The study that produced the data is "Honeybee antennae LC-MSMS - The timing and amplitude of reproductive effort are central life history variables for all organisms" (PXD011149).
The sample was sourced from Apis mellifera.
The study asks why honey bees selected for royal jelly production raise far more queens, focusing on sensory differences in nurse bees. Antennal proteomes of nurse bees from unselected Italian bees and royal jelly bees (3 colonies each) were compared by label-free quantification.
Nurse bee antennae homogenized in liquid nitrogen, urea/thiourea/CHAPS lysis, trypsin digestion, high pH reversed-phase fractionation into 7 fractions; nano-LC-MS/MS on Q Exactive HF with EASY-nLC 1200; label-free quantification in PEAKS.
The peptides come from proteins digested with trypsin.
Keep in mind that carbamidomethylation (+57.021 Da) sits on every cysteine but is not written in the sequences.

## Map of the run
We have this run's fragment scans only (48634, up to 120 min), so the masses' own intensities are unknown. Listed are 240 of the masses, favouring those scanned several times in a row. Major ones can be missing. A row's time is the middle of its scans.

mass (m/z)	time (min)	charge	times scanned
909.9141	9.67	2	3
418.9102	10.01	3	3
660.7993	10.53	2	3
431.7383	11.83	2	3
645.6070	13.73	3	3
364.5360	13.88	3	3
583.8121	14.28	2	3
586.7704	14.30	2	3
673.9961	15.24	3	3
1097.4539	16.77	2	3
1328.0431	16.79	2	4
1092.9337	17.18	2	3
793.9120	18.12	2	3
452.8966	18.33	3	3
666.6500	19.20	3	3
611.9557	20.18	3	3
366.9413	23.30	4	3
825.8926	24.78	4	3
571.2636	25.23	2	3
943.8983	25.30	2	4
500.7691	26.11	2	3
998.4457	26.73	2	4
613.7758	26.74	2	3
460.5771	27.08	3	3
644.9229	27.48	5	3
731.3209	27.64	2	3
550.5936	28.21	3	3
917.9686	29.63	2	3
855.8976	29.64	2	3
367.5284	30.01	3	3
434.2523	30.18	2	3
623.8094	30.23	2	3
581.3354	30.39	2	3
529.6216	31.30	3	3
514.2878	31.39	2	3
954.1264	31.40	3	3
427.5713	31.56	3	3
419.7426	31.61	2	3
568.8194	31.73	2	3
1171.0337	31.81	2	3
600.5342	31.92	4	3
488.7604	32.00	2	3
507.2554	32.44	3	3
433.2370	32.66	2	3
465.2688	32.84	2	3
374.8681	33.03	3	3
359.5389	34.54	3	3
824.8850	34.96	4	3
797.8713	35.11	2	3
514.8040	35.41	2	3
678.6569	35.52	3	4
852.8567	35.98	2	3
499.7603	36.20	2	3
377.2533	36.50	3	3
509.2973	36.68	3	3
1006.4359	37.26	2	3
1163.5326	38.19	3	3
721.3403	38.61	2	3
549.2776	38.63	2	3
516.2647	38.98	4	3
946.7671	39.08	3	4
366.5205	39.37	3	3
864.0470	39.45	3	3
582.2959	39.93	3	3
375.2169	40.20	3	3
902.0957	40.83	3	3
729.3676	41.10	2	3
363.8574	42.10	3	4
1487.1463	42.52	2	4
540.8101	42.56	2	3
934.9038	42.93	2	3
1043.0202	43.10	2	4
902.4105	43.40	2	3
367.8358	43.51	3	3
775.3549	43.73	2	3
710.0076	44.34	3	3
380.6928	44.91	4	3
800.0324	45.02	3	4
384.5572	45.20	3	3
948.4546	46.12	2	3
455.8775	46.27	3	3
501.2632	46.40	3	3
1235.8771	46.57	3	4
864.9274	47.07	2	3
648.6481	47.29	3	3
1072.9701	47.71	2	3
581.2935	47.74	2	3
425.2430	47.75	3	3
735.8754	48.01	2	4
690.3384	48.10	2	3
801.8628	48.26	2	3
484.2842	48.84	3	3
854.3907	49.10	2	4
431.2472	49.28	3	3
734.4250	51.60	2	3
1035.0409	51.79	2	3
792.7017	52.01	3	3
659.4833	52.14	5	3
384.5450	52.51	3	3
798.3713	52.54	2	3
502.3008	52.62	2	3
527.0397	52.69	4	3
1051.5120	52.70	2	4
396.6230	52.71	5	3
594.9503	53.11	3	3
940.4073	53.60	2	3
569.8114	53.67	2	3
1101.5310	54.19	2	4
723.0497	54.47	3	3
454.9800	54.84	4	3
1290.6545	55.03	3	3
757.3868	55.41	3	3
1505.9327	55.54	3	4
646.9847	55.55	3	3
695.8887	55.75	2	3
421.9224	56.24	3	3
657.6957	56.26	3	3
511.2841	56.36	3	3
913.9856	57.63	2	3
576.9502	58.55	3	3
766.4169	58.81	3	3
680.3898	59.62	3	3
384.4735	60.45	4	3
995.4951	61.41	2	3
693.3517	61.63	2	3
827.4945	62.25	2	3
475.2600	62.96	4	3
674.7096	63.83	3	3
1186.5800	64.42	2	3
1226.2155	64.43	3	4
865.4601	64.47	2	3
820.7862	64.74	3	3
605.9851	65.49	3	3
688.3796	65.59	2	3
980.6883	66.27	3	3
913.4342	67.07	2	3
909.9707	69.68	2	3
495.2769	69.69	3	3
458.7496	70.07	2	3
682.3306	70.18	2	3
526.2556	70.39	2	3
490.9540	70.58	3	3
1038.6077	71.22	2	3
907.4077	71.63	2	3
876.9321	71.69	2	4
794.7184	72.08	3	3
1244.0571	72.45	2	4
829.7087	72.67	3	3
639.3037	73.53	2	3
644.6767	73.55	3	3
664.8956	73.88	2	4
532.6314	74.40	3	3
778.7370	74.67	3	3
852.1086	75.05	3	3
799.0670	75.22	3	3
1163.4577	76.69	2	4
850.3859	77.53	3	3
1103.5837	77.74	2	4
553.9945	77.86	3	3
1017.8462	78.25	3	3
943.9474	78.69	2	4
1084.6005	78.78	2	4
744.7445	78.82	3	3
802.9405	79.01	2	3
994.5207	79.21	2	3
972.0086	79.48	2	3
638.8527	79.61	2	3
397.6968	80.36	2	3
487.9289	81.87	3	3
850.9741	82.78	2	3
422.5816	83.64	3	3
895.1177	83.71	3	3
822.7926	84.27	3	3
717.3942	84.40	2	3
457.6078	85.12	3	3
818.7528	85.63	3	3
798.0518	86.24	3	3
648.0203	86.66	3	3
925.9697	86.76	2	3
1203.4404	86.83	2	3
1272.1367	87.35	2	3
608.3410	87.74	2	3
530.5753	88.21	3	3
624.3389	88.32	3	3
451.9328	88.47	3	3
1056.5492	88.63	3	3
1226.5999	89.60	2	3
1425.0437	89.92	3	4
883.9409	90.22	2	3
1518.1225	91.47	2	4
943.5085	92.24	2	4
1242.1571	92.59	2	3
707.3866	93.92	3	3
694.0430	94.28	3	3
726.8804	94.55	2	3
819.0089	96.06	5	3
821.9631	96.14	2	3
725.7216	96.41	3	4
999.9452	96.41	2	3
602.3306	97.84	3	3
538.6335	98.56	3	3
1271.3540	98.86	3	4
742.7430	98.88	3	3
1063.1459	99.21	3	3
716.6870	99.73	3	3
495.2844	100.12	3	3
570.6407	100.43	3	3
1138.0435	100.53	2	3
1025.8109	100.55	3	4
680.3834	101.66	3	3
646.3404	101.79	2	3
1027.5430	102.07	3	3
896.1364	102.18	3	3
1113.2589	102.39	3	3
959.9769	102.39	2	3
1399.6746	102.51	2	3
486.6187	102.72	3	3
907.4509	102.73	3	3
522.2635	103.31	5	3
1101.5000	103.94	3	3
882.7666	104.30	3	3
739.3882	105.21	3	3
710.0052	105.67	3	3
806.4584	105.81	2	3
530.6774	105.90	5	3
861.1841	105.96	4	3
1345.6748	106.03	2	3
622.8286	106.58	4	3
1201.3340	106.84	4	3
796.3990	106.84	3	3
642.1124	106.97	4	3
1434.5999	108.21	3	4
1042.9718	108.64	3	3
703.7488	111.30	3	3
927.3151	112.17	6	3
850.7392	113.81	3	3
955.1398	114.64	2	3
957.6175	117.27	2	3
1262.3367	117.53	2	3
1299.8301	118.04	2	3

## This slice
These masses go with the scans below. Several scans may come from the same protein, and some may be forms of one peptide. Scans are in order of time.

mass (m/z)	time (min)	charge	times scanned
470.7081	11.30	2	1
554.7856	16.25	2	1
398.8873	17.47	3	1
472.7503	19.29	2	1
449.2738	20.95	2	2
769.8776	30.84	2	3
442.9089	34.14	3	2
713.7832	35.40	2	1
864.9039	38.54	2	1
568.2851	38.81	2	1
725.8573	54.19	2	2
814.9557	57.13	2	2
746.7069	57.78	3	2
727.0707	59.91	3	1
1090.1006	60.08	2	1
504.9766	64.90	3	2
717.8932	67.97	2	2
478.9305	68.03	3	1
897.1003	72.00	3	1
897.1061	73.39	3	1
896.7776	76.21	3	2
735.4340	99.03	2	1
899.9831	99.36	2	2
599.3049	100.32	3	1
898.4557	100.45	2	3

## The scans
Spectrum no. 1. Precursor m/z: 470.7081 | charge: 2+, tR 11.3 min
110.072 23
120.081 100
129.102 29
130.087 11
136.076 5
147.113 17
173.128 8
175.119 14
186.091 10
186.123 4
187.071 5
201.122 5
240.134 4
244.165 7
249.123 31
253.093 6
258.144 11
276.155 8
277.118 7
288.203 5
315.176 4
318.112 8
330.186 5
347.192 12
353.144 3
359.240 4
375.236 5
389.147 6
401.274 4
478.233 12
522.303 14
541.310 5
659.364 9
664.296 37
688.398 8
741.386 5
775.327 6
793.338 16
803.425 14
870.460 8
Match: FEGEMAEK
Est. probability: 99%
Other possibilities: none found
From: Lambda crystallin-like protein (406119, A0A7M6UCJ0)
Identified fragments:
120.08 → imm. F
129.10 → y1-H2O
130.09 → y1-NH3
147.11 → y1
187.07 → int(EG)
249.12 → a2
258.14 → y2-H2O
276.16 → y2
277.12 → b2
318.11 → int(GEM)
347.19 → y3
389.15 → int(GEMA)
478.23 → y4
664.30 → y6
775.33 → y7-H2O
793.34 → y7

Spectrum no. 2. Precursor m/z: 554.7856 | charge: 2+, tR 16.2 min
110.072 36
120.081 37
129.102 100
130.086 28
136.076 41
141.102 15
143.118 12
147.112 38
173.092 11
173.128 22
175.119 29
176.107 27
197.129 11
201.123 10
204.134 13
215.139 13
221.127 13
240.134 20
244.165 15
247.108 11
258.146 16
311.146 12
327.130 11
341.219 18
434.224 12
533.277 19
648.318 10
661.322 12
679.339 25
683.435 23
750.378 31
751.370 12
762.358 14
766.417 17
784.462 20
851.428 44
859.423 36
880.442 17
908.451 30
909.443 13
Match: GSLTAEQQFK
Est. probability: 90%
Other possibilities: none found
From: Lambda crystallin-like protein (406119, A0A7M6UCJ0)
Identified fragments:
120.08 → imm. F
129.10 → y1-H2O
130.09 → y1-NH3
147.11 → y1
240.13 → b3-H2O
258.15 → b3
533.28 → y4-NH3
661.32 → y5-H2O
679.34 → y5
750.38 → y6
851.43 → y7

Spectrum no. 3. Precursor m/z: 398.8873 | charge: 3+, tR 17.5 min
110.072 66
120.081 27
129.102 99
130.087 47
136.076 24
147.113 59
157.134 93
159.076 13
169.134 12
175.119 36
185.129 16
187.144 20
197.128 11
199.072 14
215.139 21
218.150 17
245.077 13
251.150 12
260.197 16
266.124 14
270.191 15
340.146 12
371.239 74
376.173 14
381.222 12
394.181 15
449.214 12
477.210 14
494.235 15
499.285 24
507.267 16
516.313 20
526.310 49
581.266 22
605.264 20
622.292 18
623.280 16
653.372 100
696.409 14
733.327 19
Match: ALEDIHQQLK
Est. probability: 99%
Other possibilities: none found
From: Lambda crystallin-like protein (406119, A0A7M6UCJ0)
Identified fragments:
110.07 → imm. H
129.10 → y1-H2O
130.09 → y1-NH3
147.11 → y1
157.13 → a2
185.13 → b2
260.20 → y2
394.18 → int(HQQ)
494.24 → int(DIHQ)
499.29 → y4-NH3
507.27 → int(IHQQ)
516.31 → y4
653.37 → y5

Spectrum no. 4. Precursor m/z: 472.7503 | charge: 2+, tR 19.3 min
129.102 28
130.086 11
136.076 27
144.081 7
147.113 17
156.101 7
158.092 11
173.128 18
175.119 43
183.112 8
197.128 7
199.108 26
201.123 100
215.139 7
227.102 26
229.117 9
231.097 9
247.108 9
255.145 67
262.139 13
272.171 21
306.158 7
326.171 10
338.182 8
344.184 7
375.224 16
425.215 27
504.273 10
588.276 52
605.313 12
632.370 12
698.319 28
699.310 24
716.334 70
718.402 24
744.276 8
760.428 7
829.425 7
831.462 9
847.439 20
Match: PELTELDK
Est. probability: 99%
Other possibilities: none found
From: Nascent polypeptide-associated complex subunit alpha isoform X1 (551157, A0A7M7IKX1)
Identified fragments:
129.10 → y1-H2O
130.09 → y1-NH3
147.11 → y1
199.11 → a2
227.10 → b2
262.14 → y2
326.17 → int(ELT-H2O)
344.18 → int(ELT)
375.22 → y3
504.27 → y4
605.31 → y5
718.40 → y6
829.43 → y7-H2O
847.44 → y7

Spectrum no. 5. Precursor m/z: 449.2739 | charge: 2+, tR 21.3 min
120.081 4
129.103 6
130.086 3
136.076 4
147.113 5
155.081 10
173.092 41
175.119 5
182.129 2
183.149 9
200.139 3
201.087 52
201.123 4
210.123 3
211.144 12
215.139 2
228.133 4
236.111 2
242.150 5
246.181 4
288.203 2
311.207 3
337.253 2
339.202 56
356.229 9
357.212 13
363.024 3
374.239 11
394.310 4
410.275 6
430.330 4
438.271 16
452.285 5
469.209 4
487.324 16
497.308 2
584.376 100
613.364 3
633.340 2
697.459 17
Match: AEIPLQVK
Est. probability: 99%
Other possibilities: none found
From: Lambda crystallin-like protein (406119, A0A7M6UCJ0)
Identified fragments:
129.10 → y1-H2O
130.09 → y1-NH3
147.11 → y1
173.09 → a2
183.15 → int(IP-CO)
200.14 → int(QV-CO)
201.09 → b2
211.14 → int(IP)
228.13 → int(QV)
242.15 → int(LQ)
246.18 → y2
339.20 → int(PLQ)
356.23 → y3-H2O
357.21 → y3-NH3
374.24 → y3
438.27 → int(PLQV)
452.29 → int(IPLQ)
487.32 → y4
584.38 → y5
697.46 → y6

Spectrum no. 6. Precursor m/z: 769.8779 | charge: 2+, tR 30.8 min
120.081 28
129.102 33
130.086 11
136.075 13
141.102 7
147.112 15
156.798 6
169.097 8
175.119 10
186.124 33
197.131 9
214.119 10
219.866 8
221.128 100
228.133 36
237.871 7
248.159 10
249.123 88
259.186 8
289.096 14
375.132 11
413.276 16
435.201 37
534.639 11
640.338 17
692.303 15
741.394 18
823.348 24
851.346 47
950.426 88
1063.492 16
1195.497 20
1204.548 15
Match: TFVQIVCQQCQK
Est. probability: 99%
Other possibilities: none found
From: Odorant receptor (725384, A0A7M7LN30)
Identified fragments:
120.08 → imm. F
129.10 → y1-H2O
130.09 → y1-NH3
147.11 → y1
221.13 → a2
228.13 → int(VQ)
249.12 → b2
289.10 → int(CQ)
435.20 → y3
851.35 → y6
1063.49 → y8

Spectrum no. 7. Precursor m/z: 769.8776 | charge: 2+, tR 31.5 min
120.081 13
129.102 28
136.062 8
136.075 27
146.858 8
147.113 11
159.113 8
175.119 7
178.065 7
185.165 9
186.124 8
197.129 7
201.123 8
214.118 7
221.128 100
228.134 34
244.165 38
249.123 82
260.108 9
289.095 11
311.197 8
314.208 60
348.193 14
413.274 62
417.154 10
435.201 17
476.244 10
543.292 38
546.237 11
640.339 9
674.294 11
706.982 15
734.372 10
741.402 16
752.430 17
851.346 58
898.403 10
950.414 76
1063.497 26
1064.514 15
The same precursor as scan 6. Shared peaks include scan 6's b2, y1, y3, y6 and y8.
Match: TFVQIVCQQCQK
Est. probability: 99%
Other possibilities: none found
From: Odorant receptor (725384, A0A7M7LN30)
Identified fragments:
120.08 → imm. F
129.10 → y1-H2O
147.11 → y1
221.13 → a2
228.13 → int(VQ)
249.12 → b2
260.11 → int(VC)
289.10 → int(CQ)
348.19 → b3
417.15 → int(CQQ)
435.20 → y3
476.24 → b4
546.24 → y4-NH3
674.29 → y5-NH3
851.35 → y6
950.41 → y7
1063.50 → y8

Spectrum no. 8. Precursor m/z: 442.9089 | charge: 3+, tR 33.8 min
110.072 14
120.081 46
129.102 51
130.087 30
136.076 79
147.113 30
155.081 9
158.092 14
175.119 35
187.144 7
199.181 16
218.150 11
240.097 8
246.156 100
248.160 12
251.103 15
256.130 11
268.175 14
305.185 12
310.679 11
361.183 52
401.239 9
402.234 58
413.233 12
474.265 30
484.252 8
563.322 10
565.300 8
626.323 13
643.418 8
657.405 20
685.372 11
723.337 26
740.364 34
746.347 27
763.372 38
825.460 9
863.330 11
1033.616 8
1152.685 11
Match: KRPEDNLIDAR
Est. probability: 99%
Other possibilities: none found
From: Uncharacterized protein LOC725164 isoform X1 (LOC725164, A0A7M7GPA9)
Identified fragments:
158.09 → y1-NH3
175.12 → y1
246.16 → y2
268.18 → b2-NH3
361.18 → y3
474.27 → y4
626.32 → b5
723.34 → b6-NH3
740.36 → b6

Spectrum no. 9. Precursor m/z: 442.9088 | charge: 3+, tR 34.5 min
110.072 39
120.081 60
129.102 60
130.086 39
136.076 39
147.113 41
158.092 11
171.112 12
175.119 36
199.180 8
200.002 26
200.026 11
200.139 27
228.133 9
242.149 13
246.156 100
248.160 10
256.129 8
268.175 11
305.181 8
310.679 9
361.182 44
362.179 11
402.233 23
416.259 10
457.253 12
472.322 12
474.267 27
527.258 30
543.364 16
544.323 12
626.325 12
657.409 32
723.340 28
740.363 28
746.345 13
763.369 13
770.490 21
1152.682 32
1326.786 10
The same precursor as scan 8. Shared peaks include that scan's b5, b6, y1, y2, y3 and y4.
Match: KRPEDNLIDAR
Est. probability: 99%
Other possibilities: none found
From: Uncharacterized protein LOC725164 isoform X1 (LOC725164, A0A7M7GPA9)
Identified fragments:
158.09 → y1-NH3
175.12 → y1
246.16 → y2
268.18 → b2-NH3
361.18 → y3
474.27 → y4
626.33 → b5
723.34 → b6-NH3
740.36 → b6

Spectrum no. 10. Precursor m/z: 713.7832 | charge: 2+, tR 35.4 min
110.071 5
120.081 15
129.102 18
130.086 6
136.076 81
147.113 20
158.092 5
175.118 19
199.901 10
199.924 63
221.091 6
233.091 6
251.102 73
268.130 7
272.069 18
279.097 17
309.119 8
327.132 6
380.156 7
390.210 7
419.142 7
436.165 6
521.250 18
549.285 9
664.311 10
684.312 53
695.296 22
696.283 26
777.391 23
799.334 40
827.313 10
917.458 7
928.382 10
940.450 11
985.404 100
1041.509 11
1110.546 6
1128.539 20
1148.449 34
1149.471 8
Match: DYYGEDYMTNR
Est. probability: 99%
Other possibilities: none found
From: RNA-binding protein Rsf1 (LOC413508, A0A7M7GR96)
Identified fragments:
136.08 → imm. Y
158.09 → y1-NH3
175.12 → y1
221.09 → int(YG)
251.10 → a2
279.10 → b2
327.13 → int(YY)
390.21 → y3
521.25 → y4
684.31 → y5
799.33 → y6
928.38 → y7
985.40 → y8
Looks chimeric with: SDPSTYLDSDSLK/2 at m/z 714.33, with y1 147.11, y5 549.29, y6 664.31, y9 1041.51, y10 1128.54

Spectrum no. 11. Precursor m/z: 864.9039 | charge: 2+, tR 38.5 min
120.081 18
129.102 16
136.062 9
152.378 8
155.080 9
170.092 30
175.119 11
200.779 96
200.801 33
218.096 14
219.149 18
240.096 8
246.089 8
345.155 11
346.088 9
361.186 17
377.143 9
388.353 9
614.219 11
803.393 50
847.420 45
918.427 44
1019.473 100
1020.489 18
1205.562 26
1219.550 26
Match: FVNYWTN(deam)GASTTNPR
Est. probability: 90%
Other possibilities: none found
From: Uncharacterized protein LOC725164 isoform X1 (LOC725164, A0A7M7GPA9)
Identified fragments:
120.08 → imm. F
175.12 → y1
219.15 → a2
361.19 → b3
803.39 → y8
918.43 → y9
1019.47 → y10
1205.56 → y11

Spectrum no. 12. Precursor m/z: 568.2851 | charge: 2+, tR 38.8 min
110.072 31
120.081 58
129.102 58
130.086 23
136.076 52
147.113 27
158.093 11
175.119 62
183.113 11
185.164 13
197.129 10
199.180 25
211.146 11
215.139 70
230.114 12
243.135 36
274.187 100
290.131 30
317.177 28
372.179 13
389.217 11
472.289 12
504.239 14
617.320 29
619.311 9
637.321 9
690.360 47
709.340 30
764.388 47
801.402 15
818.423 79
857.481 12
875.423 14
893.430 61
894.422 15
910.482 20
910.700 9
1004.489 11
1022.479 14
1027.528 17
Match: LEEFIDDVR
Est. probability: 99%
Other possibilities: none found
From: protein kinase C (LOC725923, A0A7M7MR59)
Identified fragments:
120.08 → imm. F
158.09 → y1-NH3
175.12 → y1
215.14 → a2
243.14 → b2
274.19 → y2
372.18 → b3
389.22 → y3
504.24 → y4
617.32 → y5
764.39 → y6
875.42 → y7-H2O
893.43 → y7
1022.48 → y8

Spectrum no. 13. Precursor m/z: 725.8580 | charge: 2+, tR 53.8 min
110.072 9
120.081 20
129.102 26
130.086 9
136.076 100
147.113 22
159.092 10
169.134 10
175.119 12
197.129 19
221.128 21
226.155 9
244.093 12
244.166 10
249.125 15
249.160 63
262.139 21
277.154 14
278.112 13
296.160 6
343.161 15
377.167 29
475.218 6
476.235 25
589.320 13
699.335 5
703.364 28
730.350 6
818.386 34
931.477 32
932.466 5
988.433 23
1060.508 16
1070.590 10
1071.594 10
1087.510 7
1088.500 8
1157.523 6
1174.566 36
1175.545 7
Match: LYNELDNLVDDK
Est. probability: 99%
Other possibilities: none found
From: Lambda crystallin-like protein (406119, A0A7M6UCJ0)
Identified fragments:
129.10 → y1-H2O
130.09 → y1-NH3
136.08 → imm. Y
147.11 → y1
244.09 → int(NE)
249.16 → a2
262.14 → y2
277.15 → b2
278.11 → int(YN)
343.16 → int(LDN)
377.17 → y3
476.24 → y4
589.32 → y5
703.36 → y6
730.35 → b6-H2O
818.39 → y7
931.48 → y8
1060.51 → y9
1157.52 → y10-NH3
1174.57 → y10

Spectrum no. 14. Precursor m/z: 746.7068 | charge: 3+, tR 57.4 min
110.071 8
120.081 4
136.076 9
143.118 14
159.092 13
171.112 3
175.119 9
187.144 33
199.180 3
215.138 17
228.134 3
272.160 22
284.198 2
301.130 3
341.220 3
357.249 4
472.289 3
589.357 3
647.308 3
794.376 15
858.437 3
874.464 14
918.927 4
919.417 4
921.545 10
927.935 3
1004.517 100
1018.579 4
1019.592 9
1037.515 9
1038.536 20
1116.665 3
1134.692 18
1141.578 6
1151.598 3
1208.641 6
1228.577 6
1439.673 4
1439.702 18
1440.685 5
Match: TLGIWNNPNSHPLFAESNAR
Est. probability: 90%
Other possibilities: none found
From: Odorant receptor (725384, A0A7M7LN30)
Identified fragments:
110.07 → imm. H
120.08 → imm. F
143.12 → int(LG-CO)
159.09 → imm. W
171.11 → int(LG)
175.12 → y1
187.14 → a2
215.14 → b2
272.16 → b3
284.20 → int(LGI)
301.13 → int(WN)
647.31 → y6
794.38 → y7
918.93 → y16-NH3^2
1004.52 → y9
1141.58 → y10
1439.70 → y13

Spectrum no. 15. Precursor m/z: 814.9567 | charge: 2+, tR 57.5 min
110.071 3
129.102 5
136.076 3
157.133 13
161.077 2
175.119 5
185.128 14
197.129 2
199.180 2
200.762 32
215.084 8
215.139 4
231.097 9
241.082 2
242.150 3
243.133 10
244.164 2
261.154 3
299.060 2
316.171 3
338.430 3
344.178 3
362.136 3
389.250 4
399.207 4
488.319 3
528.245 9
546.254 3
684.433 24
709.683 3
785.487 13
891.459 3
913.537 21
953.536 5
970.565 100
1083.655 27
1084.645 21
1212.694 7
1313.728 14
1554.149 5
Match: AIMTEIGQTPVVLTR
Est. probability: 99%
Other possibilities: none found
From: Lambda crystallin-like protein (406119, A0A7M6UCJ0)
Identified fragments:
157.13 → a2
175.12 → y1
185.13 → b2
197.13 → int(PV)
215.14 → int(LT)
231.10 → int(TE)
243.13 → int(EI)
316.17 → b3
362.14 → int(MTE)
389.25 → y3
399.21 → b4-H2O
488.32 → y4
528.25 → b5-H2O
546.25 → b5
684.43 → y6
785.49 → y7
913.54 → y8
953.54 → y9-NH3
970.57 → y9
1083.66 → y10
1212.69 → y11
1313.73 → y12

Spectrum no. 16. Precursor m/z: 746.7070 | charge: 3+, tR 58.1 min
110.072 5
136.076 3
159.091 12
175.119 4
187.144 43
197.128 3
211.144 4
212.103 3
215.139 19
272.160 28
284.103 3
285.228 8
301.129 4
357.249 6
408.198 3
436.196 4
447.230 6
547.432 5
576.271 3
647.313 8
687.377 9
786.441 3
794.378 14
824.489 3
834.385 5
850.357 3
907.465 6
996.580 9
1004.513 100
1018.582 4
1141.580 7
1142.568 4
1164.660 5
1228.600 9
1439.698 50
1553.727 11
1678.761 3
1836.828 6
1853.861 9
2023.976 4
The same precursor as scan 14. Recurring here: that scan's b2, b3, y1, y6, y7, y9, y10 and y13.
Match: TLGIWNNPNSHPLFAESNAR
Est. probability: 99%
Other possibilities: none found
From: Odorant receptor (725384, A0A7M7LN30)
Identified fragments:
110.07 → imm. H
159.09 → imm. W
175.12 → y1
187.14 → a2
197.13 → b2-H2O
211.14 → int(PL)
212.10 → int(NP)
215.14 → b2
272.16 → b3
301.13 → int(WN)
436.20 → int(PNSH)
447.23 → y4
576.27 → y5
647.31 → y6
794.38 → y7
834.39 → y15^2
907.47 → y8
1004.51 → y9
1141.58 → y10
1228.60 → y11
1439.70 → y13
1553.73 → y14
1836.83 → y16-NH3
1853.86 → y16
2023.98 → y18

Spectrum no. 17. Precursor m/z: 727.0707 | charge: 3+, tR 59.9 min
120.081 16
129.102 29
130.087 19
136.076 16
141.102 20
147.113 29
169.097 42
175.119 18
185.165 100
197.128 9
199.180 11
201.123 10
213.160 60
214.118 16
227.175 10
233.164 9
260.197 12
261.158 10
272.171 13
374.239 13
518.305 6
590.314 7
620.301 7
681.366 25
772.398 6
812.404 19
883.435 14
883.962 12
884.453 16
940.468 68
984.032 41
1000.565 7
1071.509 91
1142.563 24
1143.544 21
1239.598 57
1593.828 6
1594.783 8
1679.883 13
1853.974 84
Match: VILSSSTSTFRPSLLSENLK
Est. probability: 90%
Other possibilities: none found
From: Lambda crystallin-like protein (406119, A0A7M6UCJ0)
Identified fragments:
120.08 → imm. F
129.10 → y1-H2O
130.09 → y1-NH3
147.11 → y1
185.17 → a2
199.18 → int(IL-CO)
201.12 → int(LS)
213.16 → b2
227.18 → int(IL)
260.20 → y2
374.24 → y3
590.31 → y5
883.96 → y16^2
984.03 → y18^2
1000.57 → y9
1679.88 → y15
1853.97 → y17
Looks chimeric with: VNPAMGAMYVFPR/2 at m/z 726.86, with y1 175.12, b2 214.12, y2 272.17, y4 518.31, y5 681.37, y8 940.47, y9 1071.51, y11 1239.60

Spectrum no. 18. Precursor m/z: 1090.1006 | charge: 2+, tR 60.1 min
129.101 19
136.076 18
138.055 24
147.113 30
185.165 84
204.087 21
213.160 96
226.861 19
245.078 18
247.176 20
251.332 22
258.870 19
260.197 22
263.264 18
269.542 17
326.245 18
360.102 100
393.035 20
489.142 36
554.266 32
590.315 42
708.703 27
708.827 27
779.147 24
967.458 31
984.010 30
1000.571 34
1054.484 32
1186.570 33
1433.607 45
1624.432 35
Same neutral mass as scan 17, in a different charge state and at about the same time. Recurring here: that scan's b2, y1, y2, y5 and y9.
Match: VILSSSTSTFRPSLLSENLK
Est. probability: 90%
Other possibilities: none found
From: Lambda crystallin-like protein (406119, A0A7M6UCJ0)
Identified fragments:
129.10 → y1-H2O
147.11 → y1
185.17 → a2
213.16 → b2
260.20 → y2
326.25 → b3
590.32 → y5
1000.57 → y9

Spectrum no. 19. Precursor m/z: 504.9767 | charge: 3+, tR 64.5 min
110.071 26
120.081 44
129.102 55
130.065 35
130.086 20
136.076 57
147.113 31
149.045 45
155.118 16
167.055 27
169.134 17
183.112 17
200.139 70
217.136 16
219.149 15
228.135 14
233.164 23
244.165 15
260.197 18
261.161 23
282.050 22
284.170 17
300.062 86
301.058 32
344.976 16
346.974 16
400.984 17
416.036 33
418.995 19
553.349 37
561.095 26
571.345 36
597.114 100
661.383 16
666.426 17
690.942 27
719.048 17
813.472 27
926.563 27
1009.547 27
Match: NILFVINKPDVLK
Est. probability: 99%
Other possibilities: none found
From: Nascent polypeptide-associated complex subunit alpha isoform X1 (551157, A0A7M7IKX1)
Identified fragments:
120.08 → imm. F
129.10 → y1-H2O
130.09 → y1-NH3
147.11 → y1
200.14 → a2
228.14 → b2
260.20 → y2
571.35 → y5
926.56 → y8

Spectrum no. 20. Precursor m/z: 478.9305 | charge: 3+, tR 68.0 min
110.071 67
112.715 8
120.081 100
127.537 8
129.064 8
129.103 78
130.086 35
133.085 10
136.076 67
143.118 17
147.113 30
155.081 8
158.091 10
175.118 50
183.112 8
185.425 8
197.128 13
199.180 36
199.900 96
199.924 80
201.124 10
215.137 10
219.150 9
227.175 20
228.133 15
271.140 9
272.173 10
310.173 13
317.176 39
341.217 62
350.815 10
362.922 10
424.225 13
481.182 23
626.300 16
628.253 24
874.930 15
Match: ILNLVQQAMNYK
Est. probability: 99%
Other possibilities: none found
From: NHP2-like protein 1 (102655272, A0A7M7GU88)
Identified fragments:
129.10 → y1-H2O
130.09 → y1-NH3
136.08 → imm. Y
147.11 → y1
199.18 → a2
227.18 → b2
310.17 → y2
341.22 → b3
424.23 → y3
626.30 → y5

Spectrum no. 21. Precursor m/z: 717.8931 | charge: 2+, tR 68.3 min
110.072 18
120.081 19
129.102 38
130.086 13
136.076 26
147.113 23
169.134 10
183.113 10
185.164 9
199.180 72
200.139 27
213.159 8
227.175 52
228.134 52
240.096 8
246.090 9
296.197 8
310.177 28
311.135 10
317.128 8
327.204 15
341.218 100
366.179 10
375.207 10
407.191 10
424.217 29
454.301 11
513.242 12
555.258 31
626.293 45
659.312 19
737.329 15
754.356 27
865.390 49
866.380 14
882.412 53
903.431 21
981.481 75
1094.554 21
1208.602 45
The same neutral mass as scan 20, in a different charge state and at about the same time. The peaks in common include scan 20's b2, b3, y1, y2, y3 and y5.
Match: ILNLVQQAMNYK
Est. probability: 99%
Other possibilities: none found
From: NHP2-like protein 1 (102655272, A0A7M7GU88)
Identified fragments:
129.10 → y1-H2O
130.09 → y1-NH3
136.08 → imm. Y
147.11 → y1
185.16 → int(LV-CO)
199.18 → a2
200.14 → int(LN-CO)
213.16 → int(LV)
227.18 → b2
228.13 → int(LN)
246.09 → int(MN)
310.18 → y2
317.13 → int(AMN)
327.20 → int(NLV)
341.22 → b3
407.19 → y3-NH3
424.22 → y3
454.30 → b4
555.26 → y4
626.29 → y5
737.33 → y6-NH3
754.36 → y6
865.39 → y7-NH3
882.41 → y7
981.48 → y8
1094.55 → y9
1208.60 → y10

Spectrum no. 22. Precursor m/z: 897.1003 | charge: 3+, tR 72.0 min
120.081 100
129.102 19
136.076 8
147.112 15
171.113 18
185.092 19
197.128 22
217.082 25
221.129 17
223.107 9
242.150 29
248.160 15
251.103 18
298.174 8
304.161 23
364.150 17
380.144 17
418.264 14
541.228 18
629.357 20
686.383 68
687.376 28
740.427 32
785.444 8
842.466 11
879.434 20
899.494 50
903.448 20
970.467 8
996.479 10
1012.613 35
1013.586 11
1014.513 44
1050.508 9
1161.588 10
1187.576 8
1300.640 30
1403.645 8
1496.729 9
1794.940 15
Match: TDFTTTFRPTAGMTFN(deam)GGVGPNGLTK
Est. probability: 99%
Other possibilities: none found
From: Odorant receptor (725384, A0A7M7LN30)
Identified fragments:
120.08 → imm. F
129.10 → y1-H2O
147.11 → y1
171.11 → int(GL)
217.08 → b2
248.16 → y2
364.15 → b3
418.26 → y4
629.36 → y6
686.38 → y7
785.44 → y8
842.47 → y9
899.49 → y10
970.47 → b8
1014.51 → y11
1161.59 → y12

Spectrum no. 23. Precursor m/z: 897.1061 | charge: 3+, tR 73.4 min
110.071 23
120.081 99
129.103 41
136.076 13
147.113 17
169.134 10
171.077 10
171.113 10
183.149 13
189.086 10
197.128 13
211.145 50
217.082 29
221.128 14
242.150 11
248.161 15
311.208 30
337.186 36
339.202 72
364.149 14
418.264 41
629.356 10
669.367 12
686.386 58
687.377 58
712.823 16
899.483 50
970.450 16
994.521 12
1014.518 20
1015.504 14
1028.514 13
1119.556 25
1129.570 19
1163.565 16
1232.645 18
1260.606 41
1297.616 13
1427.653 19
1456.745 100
The same precursor as scan 22. Recurring here: that scan's b8, y1, y2, y4, y6, y7, y10 and y11.
Match: TDFTTTFRPTAGMTFN(deam)GGVGPNGLTK
Est. probability: 90%
Other possibilities: none found
From: Odorant receptor (725384, A0A7M7LN30)
Identified fragments:
120.08 → imm. F
129.10 → y1-H2O
147.11 → y1
189.09 → a2
217.08 → b2
248.16 → y2
364.15 → b3
418.26 → y4
629.36 → y6
669.37 → y7-NH3
686.39 → y7
899.48 → y10
970.45 → b8
1014.52 → y11
1163.57 → y23^2
1427.65 → b13

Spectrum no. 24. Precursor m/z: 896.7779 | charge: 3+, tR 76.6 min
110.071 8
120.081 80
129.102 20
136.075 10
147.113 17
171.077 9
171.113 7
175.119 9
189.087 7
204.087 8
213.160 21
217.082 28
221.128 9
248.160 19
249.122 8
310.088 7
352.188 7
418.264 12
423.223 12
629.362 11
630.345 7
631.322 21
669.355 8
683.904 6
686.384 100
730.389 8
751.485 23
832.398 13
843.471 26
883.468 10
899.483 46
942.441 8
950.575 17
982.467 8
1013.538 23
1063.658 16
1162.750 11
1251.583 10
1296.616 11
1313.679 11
Relative to scan 22, this peptide measures about 0.97 Da lighter. The peaks in common include that scan's b2, y1, y2, y4, y6, y7 and y10. Moved by the same mass: scan 22's y11 to 1013.54.
Match: TDFTTTFRPTAGMTFNGGVGPNGLTK
Est. probability: 90%
Other possibilities: none found
From: Odorant receptor (725384, A0A7M7LN30)
Identified fragments:
120.08 → imm. F
129.10 → y1-H2O
147.11 → y1
171.11 → int(GL)
189.09 → a2
217.08 → b2
221.13 → int(FT-CO)
248.16 → y2
249.12 → int(FT)
418.26 → y4
629.36 → y6
631.32 → y13^2
669.36 → y7-NH3
686.38 → y7
899.48 → y10
1013.54 → y11
1296.62 → b12

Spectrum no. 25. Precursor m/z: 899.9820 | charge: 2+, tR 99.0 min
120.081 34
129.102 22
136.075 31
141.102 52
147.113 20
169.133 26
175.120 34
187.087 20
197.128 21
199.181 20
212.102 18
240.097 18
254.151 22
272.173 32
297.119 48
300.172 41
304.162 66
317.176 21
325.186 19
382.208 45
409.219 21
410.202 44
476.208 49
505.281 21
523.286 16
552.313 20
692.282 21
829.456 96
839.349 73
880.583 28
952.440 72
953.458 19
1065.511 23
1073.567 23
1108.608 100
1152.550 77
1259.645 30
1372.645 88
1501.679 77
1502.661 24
Match: QQGLIADLMPNINLMK
Est. probability: 90%
Other possibilities: none found
From: Odorant receptor (725384, A0A7M7LN30)
Identified fragments:
129.10 → y1-H2O
147.11 → y1
240.10 → b2-NH3
297.12 → b3-NH3
325.19 → int(PNI)
409.22 → b4-H2O
410.20 → b4-NH3
505.28 → y4
523.29 → b5-NH3
552.31 → int(PNINL)
829.46 → y7
953.46 → b9-NH3
1073.57 → y9
1259.65 → y11
Looks chimeric with: LWEGYSLLFTDGDER/2 at m/z 900.93, with y1 175.12, b2 300.17, y2 304.16, y4 476.21, y6 692.28, y7 839.35, y8 952.44, y9 1065.51, y10 1152.55, y13 1501.68

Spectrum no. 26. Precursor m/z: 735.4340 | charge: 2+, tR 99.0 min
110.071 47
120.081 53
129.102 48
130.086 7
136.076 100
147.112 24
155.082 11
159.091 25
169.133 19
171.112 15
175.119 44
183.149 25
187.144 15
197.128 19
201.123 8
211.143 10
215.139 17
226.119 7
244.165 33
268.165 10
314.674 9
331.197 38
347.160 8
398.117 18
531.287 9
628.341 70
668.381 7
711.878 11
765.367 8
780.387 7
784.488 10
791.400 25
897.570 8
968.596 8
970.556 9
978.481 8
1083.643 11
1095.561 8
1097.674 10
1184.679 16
Match: ATLTDALVQILSPK
Est. probability: 99%
Other possibilities: none found
From: Signal recognition particle receptor subunit alpha homolog (411542, A0A7M7R8D5)
Identified fragments:
129.10 → y1-H2O
130.09 → y1-NH3
147.11 → y1
155.08 → b2-H2O
244.17 → y2
268.17 → b3-H2O
331.20 → y3
784.49 → y7
897.57 → y8
968.60 → y9
1083.64 → y10
1184.68 → y11

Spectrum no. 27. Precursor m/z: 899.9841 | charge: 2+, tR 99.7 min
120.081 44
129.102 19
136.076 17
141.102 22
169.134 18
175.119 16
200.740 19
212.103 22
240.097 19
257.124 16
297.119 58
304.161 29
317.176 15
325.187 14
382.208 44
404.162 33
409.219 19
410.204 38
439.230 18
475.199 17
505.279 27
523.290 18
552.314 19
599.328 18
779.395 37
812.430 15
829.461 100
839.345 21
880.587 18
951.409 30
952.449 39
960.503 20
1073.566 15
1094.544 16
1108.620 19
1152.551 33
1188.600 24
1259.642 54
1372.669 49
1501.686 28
The same precursor as scan 25. Recurring here: scan 25's y4, y7, y9 and y11.
Match: QQGLIADLMPNINLMK
Est. probability: 90%
Other possibilities: none found
From: Odorant receptor (725384, A0A7M7LN30)
Identified fragments:
129.10 → y1-H2O
240.10 → b2-NH3
257.12 → b2
297.12 → b3-NH3
325.19 → int(PNI)
409.22 → b4-H2O
410.20 → b4-NH3
439.23 → int(PNIN)
505.28 → y4
523.29 → b5-NH3
552.31 → int(PNINL)
812.43 → y7-NH3
829.46 → y7
960.50 → y8
1073.57 → y9
1188.60 → y10
1259.64 → y11

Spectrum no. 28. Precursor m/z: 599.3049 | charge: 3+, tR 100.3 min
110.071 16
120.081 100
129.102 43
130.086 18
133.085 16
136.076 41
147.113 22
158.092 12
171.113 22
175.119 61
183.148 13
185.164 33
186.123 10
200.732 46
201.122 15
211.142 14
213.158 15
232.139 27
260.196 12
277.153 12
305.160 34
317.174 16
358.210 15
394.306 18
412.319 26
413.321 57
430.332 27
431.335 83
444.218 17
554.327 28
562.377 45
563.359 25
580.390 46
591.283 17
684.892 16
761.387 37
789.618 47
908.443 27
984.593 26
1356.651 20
Match: NVDSPYVIFGIFPDGR
Est. probability: 90%
Other possibilities: none found
From: Uncharacterized protein LOC725164 isoform X1 (LOC725164, A0A7M7GPA9)
Identified fragments:
120.08 → imm. F
136.08 → imm. Y
158.09 → y1-NH3
175.12 → y1
186.12 → a2
232.14 → y2
358.21 → int(IFP)
444.22 → y4
591.28 → y5
761.39 → y7

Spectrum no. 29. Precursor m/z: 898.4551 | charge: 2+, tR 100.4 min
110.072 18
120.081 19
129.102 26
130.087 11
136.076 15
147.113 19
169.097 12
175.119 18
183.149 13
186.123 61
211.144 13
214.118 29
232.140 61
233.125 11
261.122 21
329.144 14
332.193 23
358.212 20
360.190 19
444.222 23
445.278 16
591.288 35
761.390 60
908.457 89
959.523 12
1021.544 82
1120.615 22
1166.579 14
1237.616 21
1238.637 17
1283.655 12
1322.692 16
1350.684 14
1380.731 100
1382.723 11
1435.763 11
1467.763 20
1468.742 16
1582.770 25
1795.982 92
The same neutral mass as scan 28, at another charge and at about the same time. Recurring here: that scan's y1, y2, y4, y5 and y7.
Match: NVDSPYVIFGIFPDGR
Est. probability: 99%
Other possibilities: none found
From: Uncharacterized protein LOC725164 isoform X1 (LOC725164, A0A7M7GPA9)
Identified fragments:
120.08 → imm. F
136.08 → imm. Y
175.12 → y1
186.12 → a2
214.12 → b2
232.14 → y2
261.12 → int(PY)
329.14 → b3
358.21 → int(IFP)
360.19 → int(PYV)
444.22 → y4
591.29 → y5
761.39 → y7
908.46 → y8
1021.54 → y9
1120.62 → y10
1380.73 → y12
1467.76 → y13

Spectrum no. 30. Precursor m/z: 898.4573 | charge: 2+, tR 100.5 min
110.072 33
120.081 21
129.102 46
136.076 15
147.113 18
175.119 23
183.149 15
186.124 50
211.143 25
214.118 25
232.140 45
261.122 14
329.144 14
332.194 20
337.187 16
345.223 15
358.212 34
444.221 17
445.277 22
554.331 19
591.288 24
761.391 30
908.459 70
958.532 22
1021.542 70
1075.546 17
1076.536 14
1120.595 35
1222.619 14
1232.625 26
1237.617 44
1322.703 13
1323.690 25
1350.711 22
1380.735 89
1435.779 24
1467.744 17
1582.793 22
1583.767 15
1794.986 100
Same precursor as scan 29 and at about the same time. Shared peaks include scan 29's y4, y5, y7, y8, y9, y10, y12 and y13.
Match: NVDSPYVIFGIFPDGR
Est. probability: 99%
Other possibilities: none found
From: Uncharacterized protein LOC725164 isoform X1 (LOC725164, A0A7M7GPA9)
Identified fragments:
120.08 → imm. F
136.08 → imm. Y
175.12 → y1
186.12 → a2
214.12 → b2
232.14 → y2
261.12 → int(PY)
329.14 → b3
358.21 → int(IFP)
444.22 → y4
591.29 → y5
761.39 → y7
908.46 → y8
1021.54 → y9
1120.60 → y10
1380.74 → y12
1467.74 → y13
1582.79 → y14

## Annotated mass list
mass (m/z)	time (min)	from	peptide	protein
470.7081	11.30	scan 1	FEGEMAEK	Lambda crystallin-like protein (A0A7M6UCJ0)
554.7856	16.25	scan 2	GSLTAEQQFK	Lambda crystallin-like protein (A0A7M6UCJ0)
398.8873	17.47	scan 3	ALEDIHQQLK	Lambda crystallin-like protein (A0A7M6UCJ0)
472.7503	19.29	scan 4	PELTELDK	Nascent polypeptide-associated complex subunit alpha isoform X1 (A0A7M7IKX1)
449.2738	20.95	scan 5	AEIPLQVK	Lambda crystallin-like protein (A0A7M6UCJ0)
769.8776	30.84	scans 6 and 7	TFVQIVCQQCQK	Odorant receptor (A0A7M7LN30)
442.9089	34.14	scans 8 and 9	KRPEDNLIDAR	Uncharacterized protein LOC725164 isoform X1 (A0A7M7GPA9)
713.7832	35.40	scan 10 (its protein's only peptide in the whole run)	DYYGEDYMTNR	RNA-binding protein Rsf1 (A0A7M7GR96) (rests on one peptide)
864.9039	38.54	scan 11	FVNYWTN(deam)GASTTNPR	Uncharacterized protein LOC725164 isoform X1 (A0A7M7GPA9)
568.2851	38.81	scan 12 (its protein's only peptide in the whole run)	LEEFIDDVR	protein kinase C (A0A7M7MR59) (rests on one peptide)
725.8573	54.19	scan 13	LYNELDNLVDDK	Lambda crystallin-like protein (A0A7M6UCJ0)
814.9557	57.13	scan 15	AIMTEIGQTPVVLTR	Lambda crystallin-like protein (A0A7M6UCJ0)
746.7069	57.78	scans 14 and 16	TLGIWNNPNSHPLFAESNAR	Odorant receptor (A0A7M7LN30)
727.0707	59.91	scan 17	VILSSSTSTFRPSLLSENLK	Lambda crystallin-like protein (A0A7M6UCJ0)
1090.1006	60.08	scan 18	VILSSSTSTFRPSLLSENLK	Lambda crystallin-like protein (A0A7M6UCJ0)
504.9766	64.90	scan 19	NILFVINKPDVLK	Nascent polypeptide-associated complex subunit alpha isoform X1 (A0A7M7IKX1)
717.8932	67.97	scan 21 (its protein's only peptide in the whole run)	ILNLVQQAMNYK	NHP2-like protein 1 (A0A7M7GU88) (rests on one peptide)
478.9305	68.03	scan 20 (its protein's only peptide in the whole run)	ILNLVQQAMNYK	NHP2-like protein 1 (A0A7M7GU88) (rests on one peptide)
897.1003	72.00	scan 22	TDFTTTFRPTAGMTFN(deam)GGVGPNGLTK	Odorant receptor (A0A7M7LN30)
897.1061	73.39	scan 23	TDFTTTFRPTAGMTFN(deam)GGVGPNGLTK	Odorant receptor (A0A7M7LN30)
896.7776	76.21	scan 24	TDFTTTFRPTAGMTFNGGVGPNGLTK	Odorant receptor (A0A7M7LN30)
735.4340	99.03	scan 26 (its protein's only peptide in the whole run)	ATLTDALVQILSPK	Signal recognition particle receptor subunit alpha homolog (A0A7M7R8D5) (rests on one peptide)
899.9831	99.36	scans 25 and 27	QQGLIADLMPNINLMK	Odorant receptor (A0A7M7LN30)
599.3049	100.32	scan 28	NVDSPYVIFGIFPDGR	Uncharacterized protein LOC725164 isoform X1 (A0A7M7GPA9)
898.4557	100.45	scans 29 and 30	NVDSPYVIFGIFPDGR	Uncharacterized protein LOC725164 isoform X1 (A0A7M7GPA9)

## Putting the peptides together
- Scans 1, 2, 3, 5, 13, 15, 17 and 18: 7 peptides of Lambda crystallin-like protein (406119, A0A7M6UCJ0). These scans cover residues 44-53, 63-72, 104-135, 165-187 and 271-278 of its 317 residues.
- Scans 4 and 19: 2 peptides of Nascent polypeptide-associated complex subunit alpha isoform X1 (551157, A0A7M7IKX1). These scans cover residues 29-36 and 126-138 of its 241 residues.
- Scans 6, 7, 14, 16, 22, 23, 24, 25 and 27: 4 peptides of Odorant receptor (725384, A0A7M7LN30). These scans cover residues 6-21, 102-121, 295-320 and 432-443 of its 478 residues.
- Scans 8, 9, 11, 28, 29 and 30: 3 peptides of Uncharacterized protein LOC725164 isoform X1 (LOC725164, A0A7M7GPA9). These scans cover residues 2371-2397 and 2566-2580 of its 3296 residues.